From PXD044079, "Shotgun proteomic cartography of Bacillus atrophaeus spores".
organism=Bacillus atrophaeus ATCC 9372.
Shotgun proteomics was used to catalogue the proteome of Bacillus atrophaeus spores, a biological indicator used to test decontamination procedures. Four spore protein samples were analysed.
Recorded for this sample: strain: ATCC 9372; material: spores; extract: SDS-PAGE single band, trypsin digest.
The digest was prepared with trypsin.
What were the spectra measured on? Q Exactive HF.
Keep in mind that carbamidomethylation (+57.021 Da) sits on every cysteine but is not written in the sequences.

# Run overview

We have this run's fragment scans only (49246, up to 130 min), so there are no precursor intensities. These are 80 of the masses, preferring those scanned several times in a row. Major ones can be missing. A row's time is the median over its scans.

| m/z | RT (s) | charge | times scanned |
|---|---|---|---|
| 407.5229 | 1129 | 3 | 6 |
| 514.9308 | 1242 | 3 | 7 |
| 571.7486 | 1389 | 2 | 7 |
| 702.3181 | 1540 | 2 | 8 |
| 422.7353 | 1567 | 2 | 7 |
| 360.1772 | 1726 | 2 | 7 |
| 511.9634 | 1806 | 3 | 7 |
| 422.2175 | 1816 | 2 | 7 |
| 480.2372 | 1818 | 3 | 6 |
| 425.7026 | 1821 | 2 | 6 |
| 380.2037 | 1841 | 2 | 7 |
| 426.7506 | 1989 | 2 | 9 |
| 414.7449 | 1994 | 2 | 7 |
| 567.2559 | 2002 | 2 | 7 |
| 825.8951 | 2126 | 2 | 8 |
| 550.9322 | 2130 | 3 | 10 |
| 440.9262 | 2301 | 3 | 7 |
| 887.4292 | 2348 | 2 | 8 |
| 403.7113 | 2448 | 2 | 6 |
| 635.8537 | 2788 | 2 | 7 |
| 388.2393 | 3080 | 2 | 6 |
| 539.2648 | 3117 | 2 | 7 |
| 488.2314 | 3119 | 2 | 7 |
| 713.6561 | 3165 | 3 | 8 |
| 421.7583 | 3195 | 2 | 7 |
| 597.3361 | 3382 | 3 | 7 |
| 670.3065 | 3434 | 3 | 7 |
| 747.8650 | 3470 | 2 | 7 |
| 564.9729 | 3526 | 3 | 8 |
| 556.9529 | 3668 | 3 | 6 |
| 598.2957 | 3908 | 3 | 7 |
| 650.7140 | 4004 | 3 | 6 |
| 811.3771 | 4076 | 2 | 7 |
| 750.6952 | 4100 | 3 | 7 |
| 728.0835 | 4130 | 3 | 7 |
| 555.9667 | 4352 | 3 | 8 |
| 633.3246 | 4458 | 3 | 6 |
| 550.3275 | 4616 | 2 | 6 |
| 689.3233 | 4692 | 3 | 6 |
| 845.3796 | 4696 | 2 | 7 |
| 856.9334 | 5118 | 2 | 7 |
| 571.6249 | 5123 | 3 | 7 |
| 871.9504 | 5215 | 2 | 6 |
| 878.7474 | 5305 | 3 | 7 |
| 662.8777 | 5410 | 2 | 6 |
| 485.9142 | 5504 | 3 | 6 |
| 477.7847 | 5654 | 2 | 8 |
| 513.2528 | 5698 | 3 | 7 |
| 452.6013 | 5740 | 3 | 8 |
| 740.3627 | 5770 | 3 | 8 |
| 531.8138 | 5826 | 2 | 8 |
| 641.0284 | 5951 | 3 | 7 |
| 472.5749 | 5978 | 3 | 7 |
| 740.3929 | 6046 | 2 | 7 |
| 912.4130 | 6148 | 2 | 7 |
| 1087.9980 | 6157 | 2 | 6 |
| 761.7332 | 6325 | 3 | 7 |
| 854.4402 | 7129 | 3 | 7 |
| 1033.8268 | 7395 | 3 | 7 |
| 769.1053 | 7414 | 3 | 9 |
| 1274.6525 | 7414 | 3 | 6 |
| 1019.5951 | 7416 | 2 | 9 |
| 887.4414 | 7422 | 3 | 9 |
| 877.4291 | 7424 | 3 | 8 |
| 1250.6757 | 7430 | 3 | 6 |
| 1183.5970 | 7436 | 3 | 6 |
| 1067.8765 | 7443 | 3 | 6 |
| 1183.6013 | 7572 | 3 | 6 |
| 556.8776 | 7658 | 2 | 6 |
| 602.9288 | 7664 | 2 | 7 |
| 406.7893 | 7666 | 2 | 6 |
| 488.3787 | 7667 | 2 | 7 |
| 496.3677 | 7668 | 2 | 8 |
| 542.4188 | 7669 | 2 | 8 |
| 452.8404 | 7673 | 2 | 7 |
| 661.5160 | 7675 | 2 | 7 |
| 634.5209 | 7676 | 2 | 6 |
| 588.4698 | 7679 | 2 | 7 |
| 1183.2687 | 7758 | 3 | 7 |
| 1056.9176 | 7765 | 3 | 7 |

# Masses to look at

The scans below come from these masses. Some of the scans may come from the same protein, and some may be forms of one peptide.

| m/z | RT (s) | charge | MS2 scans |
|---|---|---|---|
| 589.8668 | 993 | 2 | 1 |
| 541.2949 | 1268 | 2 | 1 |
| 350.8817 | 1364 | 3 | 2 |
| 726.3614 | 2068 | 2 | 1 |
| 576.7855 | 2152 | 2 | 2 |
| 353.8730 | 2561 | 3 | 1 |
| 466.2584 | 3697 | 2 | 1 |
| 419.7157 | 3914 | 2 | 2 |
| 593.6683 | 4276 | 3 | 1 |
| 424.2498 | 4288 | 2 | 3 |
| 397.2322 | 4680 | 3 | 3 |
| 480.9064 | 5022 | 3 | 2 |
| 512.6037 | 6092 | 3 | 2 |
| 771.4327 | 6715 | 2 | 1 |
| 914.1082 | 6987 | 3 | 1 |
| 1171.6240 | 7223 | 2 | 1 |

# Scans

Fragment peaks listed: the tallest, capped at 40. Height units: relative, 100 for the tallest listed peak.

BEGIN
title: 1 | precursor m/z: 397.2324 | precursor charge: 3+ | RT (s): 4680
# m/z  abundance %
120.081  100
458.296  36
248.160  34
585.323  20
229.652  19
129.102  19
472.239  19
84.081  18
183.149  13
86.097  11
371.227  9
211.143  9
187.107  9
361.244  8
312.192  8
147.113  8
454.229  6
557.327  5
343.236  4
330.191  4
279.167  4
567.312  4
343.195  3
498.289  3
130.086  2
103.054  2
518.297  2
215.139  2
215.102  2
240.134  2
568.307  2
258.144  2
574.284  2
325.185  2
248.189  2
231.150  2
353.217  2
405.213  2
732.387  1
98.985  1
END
Fragment matches:
147.113: y1+
248.160: y2+
361.244: y3+
458.296: y4+
229.652: y4++
215.102: b2+
343.195: b3+
472.239: b4+
585.323: b5+
732.387: b6+
129.102: y1-H2O+
130.086: y1-NH3+
343.236: y3-H2O+
325.185: b3-H2O+
454.229: b4-H2O+
567.312: b5-H2O+
187.107: a2+
557.327: a5+
183.149: internal PI-CO
211.143: internal PI
215.139: internal IT
240.134: internal KE-H2O
258.144: internal KE
312.192: internal PIT
353.217: internal KEI-H2O
371.227: internal KEI
518.297: internal KEIF
84.081: K-NH3 immonium
86.097: L/I immonium
120.081: F immonium
Sequence: DVKEIFPITK, probability 0.99

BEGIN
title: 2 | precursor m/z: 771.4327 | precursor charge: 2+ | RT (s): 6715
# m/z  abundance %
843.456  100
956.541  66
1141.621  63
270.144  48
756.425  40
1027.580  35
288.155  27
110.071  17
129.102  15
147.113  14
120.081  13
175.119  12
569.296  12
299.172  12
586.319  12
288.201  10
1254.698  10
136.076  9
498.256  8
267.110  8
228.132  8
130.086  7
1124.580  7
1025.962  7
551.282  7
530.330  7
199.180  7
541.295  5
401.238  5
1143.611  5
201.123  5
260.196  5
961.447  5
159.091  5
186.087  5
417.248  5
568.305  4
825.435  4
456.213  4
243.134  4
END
Fragment matches:
175.119: y1+
288.201: y2+
417.248: y3+
530.330: y4+
756.425: y6+
843.456: y7+
956.541: y8+
1027.580: y9+
1141.621: y10+
1254.698: y11+
288.155: b3+
401.238: b4+
586.319: b6+
270.144: b3-H2O+
498.256: b5-NH3+
568.305: b6-H2O+
569.296: b6-NH3+
186.087: internal NA
201.123: internal SL
228.132: internal LN
243.134: internal EL
299.172: internal LNA
Sequence: SSLLNAISPELELR, probability 0.99

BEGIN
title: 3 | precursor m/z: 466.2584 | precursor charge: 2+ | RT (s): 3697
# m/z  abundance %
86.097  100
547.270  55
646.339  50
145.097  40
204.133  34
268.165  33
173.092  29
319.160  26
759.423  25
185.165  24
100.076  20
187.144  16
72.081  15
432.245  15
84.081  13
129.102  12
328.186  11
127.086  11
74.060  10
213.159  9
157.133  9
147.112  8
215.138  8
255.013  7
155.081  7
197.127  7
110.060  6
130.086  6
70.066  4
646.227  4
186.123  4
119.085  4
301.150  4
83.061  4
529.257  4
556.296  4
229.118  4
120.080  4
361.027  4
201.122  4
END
Fragment matches:
147.112: y1+
204.133: y2+
319.160: y3+
432.245: y4+
547.270: y5+
646.339: y6+
759.423: y7+
173.092: b2+
129.102: y1-H2O+
130.086: y1-NH3+
186.123: y2-H2O+
301.150: y3-H2O+
529.257: y5-H2O+
155.081: b2-H2O+
268.165: b3-H2O+
145.097: a2+
185.165: internal LV-CO
187.144: internal TL-CO
197.127: internal TL-H2O
201.122: internal DI-CO
213.159: internal LV
215.138: internal TL
229.118: internal DI
328.186: internal LVD
72.081: V immonium
74.060: T immonium
84.081: K-NH3 immonium
86.097: L/I immonium
Sequence: ATLVDIDGK, probability 0.99

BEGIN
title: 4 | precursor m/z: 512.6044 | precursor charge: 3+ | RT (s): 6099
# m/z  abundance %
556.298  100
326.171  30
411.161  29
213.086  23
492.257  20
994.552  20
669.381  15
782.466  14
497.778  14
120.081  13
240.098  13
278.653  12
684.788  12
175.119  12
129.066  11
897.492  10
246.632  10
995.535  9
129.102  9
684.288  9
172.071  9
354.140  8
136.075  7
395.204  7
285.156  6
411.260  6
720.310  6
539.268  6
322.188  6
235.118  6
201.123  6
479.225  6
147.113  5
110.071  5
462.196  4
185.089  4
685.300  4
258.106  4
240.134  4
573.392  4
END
Fragment matches:
175.119: y1+
322.188: y2+
556.298: y4+
278.653: y4++
669.381: y5+
782.466: y6+
897.492: y7+
994.552: y8+
497.778: y8++
258.106: b2+
539.268: y4-NH3+
240.098: b2-H2O+
354.140: b3-H2O+
411.161: b4-H2O+
172.071: internal NG
213.086: internal PD
235.118: internal PH
285.156: internal NGL
326.171: internal LPD
110.071: H immonium
120.081: F immonium
Sequence: EQNGLPDIIPHFR, probability 0.99

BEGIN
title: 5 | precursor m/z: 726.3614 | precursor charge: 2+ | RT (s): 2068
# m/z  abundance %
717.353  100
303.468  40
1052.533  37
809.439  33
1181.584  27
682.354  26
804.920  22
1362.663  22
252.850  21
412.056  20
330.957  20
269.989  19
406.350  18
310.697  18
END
Fragment matches:
809.439: y6+
1052.533: y8+
1181.584: y9+
717.353: prec-H2O++
Sequence: QAAENEEITKYR, probability 0.90

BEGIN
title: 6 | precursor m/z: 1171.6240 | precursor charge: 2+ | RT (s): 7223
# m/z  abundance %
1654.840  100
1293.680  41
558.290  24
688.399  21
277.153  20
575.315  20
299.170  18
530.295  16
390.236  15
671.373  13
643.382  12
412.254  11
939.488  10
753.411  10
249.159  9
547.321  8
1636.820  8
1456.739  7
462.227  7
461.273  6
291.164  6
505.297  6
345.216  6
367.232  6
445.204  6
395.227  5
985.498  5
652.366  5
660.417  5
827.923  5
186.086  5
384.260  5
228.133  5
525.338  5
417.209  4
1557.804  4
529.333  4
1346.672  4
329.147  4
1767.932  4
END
Fragment matches:
291.164: y3+
505.297: y5+
652.366: y6+
753.411: y7+
939.488: y8+
1293.680: y12+
1456.739: y13+
1654.840: y15+
827.923: y15++
1767.932: y16+
277.153: b2+
390.236: b3+
461.273: b4+
575.315: b5+
688.399: b6+
1636.820: y15-H2O+
558.290: b5-NH3+
671.373: b6-NH3+
249.159: a2+
547.321: a5+
186.086: internal AN
228.133: internal NI
299.170: internal LAN
412.254: internal LANI
Sequence: LYLANIPTYPSGLWTFTIGSK, probability 0.99

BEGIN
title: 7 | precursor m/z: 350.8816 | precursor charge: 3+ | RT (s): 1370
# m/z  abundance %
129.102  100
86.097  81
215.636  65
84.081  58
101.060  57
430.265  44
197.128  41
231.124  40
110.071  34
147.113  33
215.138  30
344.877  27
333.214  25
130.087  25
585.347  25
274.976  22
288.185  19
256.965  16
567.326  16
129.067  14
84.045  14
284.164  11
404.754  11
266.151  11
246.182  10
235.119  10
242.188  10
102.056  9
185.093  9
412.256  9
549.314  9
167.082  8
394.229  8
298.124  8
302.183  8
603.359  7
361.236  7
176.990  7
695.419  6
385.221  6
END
Fragment matches:
147.113: y1+
246.182: y2+
333.214: y3+
430.265: y4+
215.636: y4++
567.326: y5+
284.164: y5++
695.419: y6+
404.754: y7++
129.102: y1-H2O+
130.087: y1-NH3+
412.256: y4-H2O+
549.314: y5-H2O+
603.359: b5-H2O+
302.183: b5-H2O++
394.229: b7-H2O++
102.056: a1+
215.138: a2+
344.877: prec-H2O+++
167.082: internal PS-H2O
185.093: internal PS
235.119: internal HP
242.188: internal LK
84.045: E-H2O immonium
84.081: K-NH3 immonium
86.097: L/I immonium
110.071: H immonium
Sequence: EILKHPSVK, probability 0.99

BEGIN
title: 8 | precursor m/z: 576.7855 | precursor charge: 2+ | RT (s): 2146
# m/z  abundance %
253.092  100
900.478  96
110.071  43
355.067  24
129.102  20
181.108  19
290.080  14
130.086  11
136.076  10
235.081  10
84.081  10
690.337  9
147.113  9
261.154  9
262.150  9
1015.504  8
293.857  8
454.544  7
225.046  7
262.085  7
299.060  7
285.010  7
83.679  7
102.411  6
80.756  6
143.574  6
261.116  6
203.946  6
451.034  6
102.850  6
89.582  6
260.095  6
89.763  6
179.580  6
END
Fragment matches:
262.150: y2+
690.337: y6+
900.478: y8+
1015.504: y9+
253.092: b2+
235.081: b2-H2O+
110.071: H immonium
Sequence: HDPLAVEESR, probability 0.90

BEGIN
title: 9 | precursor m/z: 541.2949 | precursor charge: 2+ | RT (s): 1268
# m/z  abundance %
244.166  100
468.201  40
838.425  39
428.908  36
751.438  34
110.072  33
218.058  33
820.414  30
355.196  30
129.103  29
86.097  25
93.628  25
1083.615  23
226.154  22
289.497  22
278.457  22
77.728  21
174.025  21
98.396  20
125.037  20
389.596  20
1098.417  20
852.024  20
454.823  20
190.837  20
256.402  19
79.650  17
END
Fragment matches:
244.166: y2+
751.438: y6+
218.058: b2+
468.201: b4+
355.196: b6++
838.425: b7+
129.103: y1-H2O+
226.154: y2-H2O+
820.414: b7-H2O+
86.097: L/I immonium
110.072: H immonium
Sequence: GCLHLKEPK, probability 0.99

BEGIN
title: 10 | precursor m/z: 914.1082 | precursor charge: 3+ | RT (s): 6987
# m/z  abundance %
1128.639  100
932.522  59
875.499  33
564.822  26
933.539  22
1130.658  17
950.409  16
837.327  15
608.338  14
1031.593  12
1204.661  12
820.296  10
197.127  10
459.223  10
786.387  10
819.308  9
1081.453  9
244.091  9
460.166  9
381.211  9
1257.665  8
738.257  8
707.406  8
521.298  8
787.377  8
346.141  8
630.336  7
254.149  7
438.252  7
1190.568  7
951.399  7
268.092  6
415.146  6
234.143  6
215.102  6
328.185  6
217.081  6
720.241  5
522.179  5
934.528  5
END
Fragment matches:
234.143: y2+
381.211: y3+
608.338: y5+
707.406: y6+
875.499: y8+
438.252: y8++
932.522: y9+
1031.593: y10+
1128.639: y11+
564.822: y11++
1257.665: y12+
217.081: b2+
460.166: b4+
738.257: b6+
837.327: b7+
950.409: b8+
1081.453: b9+
720.241: b6-H2O+
819.308: b7-H2O+
820.296: b7-NH3+
197.127: internal PV
215.102: internal DV
244.091: internal EN
254.149: internal PVG
328.185: internal DVI
346.141: internal MVD
459.223: internal DVIM
522.179: internal NEYD
Sequence: SENEYDVIMVDSTEPVGPAVNLFSK, probability 0.99

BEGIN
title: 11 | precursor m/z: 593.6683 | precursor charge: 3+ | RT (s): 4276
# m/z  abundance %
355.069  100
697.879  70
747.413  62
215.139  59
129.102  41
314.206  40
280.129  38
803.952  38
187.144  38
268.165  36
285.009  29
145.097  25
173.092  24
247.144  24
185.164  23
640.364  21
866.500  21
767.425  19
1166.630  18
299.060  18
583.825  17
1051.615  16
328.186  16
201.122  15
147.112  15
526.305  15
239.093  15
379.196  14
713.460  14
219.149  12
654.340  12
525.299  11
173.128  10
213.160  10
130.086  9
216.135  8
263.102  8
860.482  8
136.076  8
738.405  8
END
Compared with scan 3, the neutral mass is about 847.48 Da heavier. The peaks in common include scan 3's b2+ and y1+. Moved by the same mass: that scan's y2+ to 1051.615 (y9+ here), y3+ to 1166.630 (y10+ here).
Fragment matches:
147.112: y1+
525.299: y4+
654.340: y5+
767.425: y6+
866.500: y7+
1051.615: y9+
526.305: y9++
1166.630: y10+
583.825: y10++
640.364: y11++
697.879: y12++
747.413: y13++
803.952: y14++
173.092: b2+
129.102: y1-H2O+
130.086: y1-NH3+
738.405: y13-H2O++
268.165: b3-H2O+
145.097: a2+
185.164: internal LV-CO
187.144: internal TL-CO
213.160: internal LV
215.139: internal TL
216.135: internal SK
314.206: internal TLV
328.186: internal LVD
379.196: internal YSK
136.076: Y immonium
Sequence: ATLVDIDGKVIEYSKK, probability 0.99

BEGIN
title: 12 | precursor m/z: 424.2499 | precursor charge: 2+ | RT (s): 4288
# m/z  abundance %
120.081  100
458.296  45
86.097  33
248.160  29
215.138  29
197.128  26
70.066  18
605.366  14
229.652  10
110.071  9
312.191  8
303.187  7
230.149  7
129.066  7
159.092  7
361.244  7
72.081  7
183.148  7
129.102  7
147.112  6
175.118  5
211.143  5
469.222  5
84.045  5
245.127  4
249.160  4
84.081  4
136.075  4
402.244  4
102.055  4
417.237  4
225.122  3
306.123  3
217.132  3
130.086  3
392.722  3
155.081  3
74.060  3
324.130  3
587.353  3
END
Relative to scan 1, the neutral mass is about 342.19 Da lighter. The peaks in common include that scan's y1+, y2+, y3+, y4+ and y4++.
Fragment matches:
147.112: y1+
248.160: y2+
361.244: y3+
458.296: y4+
229.652: y4++
605.366: y5+
303.187: y5++
129.102: y1-H2O+
130.086: y1-NH3+
230.149: y2-H2O+
587.353: y5-H2O+
225.122: b2-H2O+
102.055: a1+
215.138: a2+
183.148: internal PI-CO
211.143: internal PI
217.132: internal FP-CO
245.127: internal FP
312.191: internal PIT
70.066: P immonium
74.060: T immonium
84.045: E-H2O immonium
84.081: K-NH3 immonium
86.097: L/I immonium
120.081: F immonium
Sequence: EIFPITK, probability 0.99

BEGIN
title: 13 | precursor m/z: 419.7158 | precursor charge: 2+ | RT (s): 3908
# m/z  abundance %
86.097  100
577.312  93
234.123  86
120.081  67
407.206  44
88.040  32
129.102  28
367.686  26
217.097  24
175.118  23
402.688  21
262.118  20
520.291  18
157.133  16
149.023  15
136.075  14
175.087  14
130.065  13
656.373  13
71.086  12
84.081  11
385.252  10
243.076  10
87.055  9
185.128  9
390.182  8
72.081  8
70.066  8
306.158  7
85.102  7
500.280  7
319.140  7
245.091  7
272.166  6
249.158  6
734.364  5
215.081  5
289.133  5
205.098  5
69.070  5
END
Fragment matches:
175.118: y1+
306.158: y2+
407.206: y3+
520.291: y4+
577.312: y5+
262.118: b2+
319.140: b3+
289.133: y2-NH3+
390.182: y3-NH3+
245.091: b2-NH3+
87.055: a1+
234.123: a2+
205.098: internal FG
86.097: L/I immonium
120.081: F immonium
Sequence: NFGITMR, probability 0.99

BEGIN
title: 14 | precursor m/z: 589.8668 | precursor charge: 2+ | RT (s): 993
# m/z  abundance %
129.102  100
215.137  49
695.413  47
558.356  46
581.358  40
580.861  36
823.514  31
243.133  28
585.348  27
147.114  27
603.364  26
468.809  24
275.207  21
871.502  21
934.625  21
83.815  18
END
Relative to scan 7, the neutral mass is about 128.10 Da heavier. Recurring here: scan 7's y1+. Moved by the same mass, divided by the ion's charge: that scan's y4+ to 558.356 (y5+ here), y5+ to 695.413 (y6+ here), y6+ to 823.514 (y7+ here), y7++ to 468.809 (y8++ here).
Fragment matches:
147.114: y1+
275.207: y2+
558.356: y5+
695.413: y6+
823.514: y7+
468.809: y8++
243.133: b2+
129.102: y1-H2O+
603.364: b5-H2O+
215.137: a2+
580.861: prec-H2O++
581.358: prec-NH3++
Sequence: EILKHPSVKK, probability 0.99

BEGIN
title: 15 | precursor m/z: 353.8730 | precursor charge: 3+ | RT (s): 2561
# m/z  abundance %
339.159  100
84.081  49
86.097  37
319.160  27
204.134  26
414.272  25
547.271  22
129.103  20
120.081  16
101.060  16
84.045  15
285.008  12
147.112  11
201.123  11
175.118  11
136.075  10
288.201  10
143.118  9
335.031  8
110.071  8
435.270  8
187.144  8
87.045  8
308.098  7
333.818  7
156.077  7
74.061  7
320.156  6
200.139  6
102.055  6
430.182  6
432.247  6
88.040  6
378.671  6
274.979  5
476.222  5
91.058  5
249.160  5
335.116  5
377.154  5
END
Compared with scan 3, this peptide measures about 128.09 Da heavier. The peaks in common include scan 3's y1+, y2+, y3+, y4+ and y5+.
Fragment matches:
147.112: y1+
74.061: y1++
204.134: y2+
319.160: y3+
432.247: y4+
547.271: y5+
200.139: b2+
414.272: b4+
129.103: y1-H2O+
84.081: K-NH3 immonium
86.097: L/I immonium
88.040: D immonium
Sequence: KATLVDIDGK, probability 0.99

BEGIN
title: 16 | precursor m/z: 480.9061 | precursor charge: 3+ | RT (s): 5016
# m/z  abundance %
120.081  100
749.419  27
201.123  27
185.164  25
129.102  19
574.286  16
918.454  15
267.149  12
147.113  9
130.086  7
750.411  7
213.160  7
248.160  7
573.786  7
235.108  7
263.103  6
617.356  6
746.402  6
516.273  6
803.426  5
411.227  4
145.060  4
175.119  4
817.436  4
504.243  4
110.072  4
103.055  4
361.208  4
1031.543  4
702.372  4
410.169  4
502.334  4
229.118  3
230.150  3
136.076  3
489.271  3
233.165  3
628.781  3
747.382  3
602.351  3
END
Fragment matches:
147.113: y1+
248.160: y2+
411.227: y3+
574.286: y4+
702.372: y5+
803.426: y6+
918.454: y7+
1031.543: y8+
516.273: y8++
573.786: y9++
410.169: b3+
129.102: y1-H2O+
130.086: y1-NH3+
230.150: y2-H2O+
267.149: a2+
201.123: internal DI-CO
229.118: internal DI
235.108: internal FD-CO
263.103: internal FD
120.081: F immonium
136.076: Y immonium
Sequence: FFDIDTKYYTK, probability 0.99

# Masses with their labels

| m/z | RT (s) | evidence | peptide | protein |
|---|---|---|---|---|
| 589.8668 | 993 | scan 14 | EILKHPSVKK | speE |
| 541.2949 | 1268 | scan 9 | GCLHLKEPK | rsgA |
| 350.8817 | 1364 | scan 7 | EILKHPSVK | speE |
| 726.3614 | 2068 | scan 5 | QAAENEEITKYR | rsgA |
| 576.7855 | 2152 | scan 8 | HDPLAVEESR | speE |
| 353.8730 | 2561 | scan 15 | KATLVDIDGK | speE |
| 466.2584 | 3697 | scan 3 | ATLVDIDGK | speE |
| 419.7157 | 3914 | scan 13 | NFGITMR | speE |
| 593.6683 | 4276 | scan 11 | ATLVDIDGKVIEYSKK | speE |
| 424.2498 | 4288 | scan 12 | EIFPITK | speE |
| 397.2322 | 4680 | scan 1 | DVKEIFPITK | speE |
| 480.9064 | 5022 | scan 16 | FFDIDTKYYTK | speE |
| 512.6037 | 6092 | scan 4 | EQNGLPDIIPHFR | rsgA |
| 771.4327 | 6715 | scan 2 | SSLLNAISPELELR | rsgA |
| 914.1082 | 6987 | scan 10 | SENEYDVIMVDSTEPVGPAVNLFSK | speE |
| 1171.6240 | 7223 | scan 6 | LYLANIPTYPSGLWTFTIGSK | speE |

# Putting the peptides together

- Scans 1, 3, 6, 7, 8, 10, 11, 12, 13, 14, 15 and 16: 12 peptides of Polyamine aminopropyltransferase (speE, A0ABN3ZF21). These scans cover residues 13-19, 93-118, 146-170, 206-236 and 238-258 of its 276 residues.
- Scans 2, 4, 5 and 9: 4 peptides of Small ribosomal subunit biogenesis GTPase RsgA (rsgA, A0ABM5LWA7). These scans cover residues 153-165, 180-193, 258-266 and 271-282 of its 300 residues.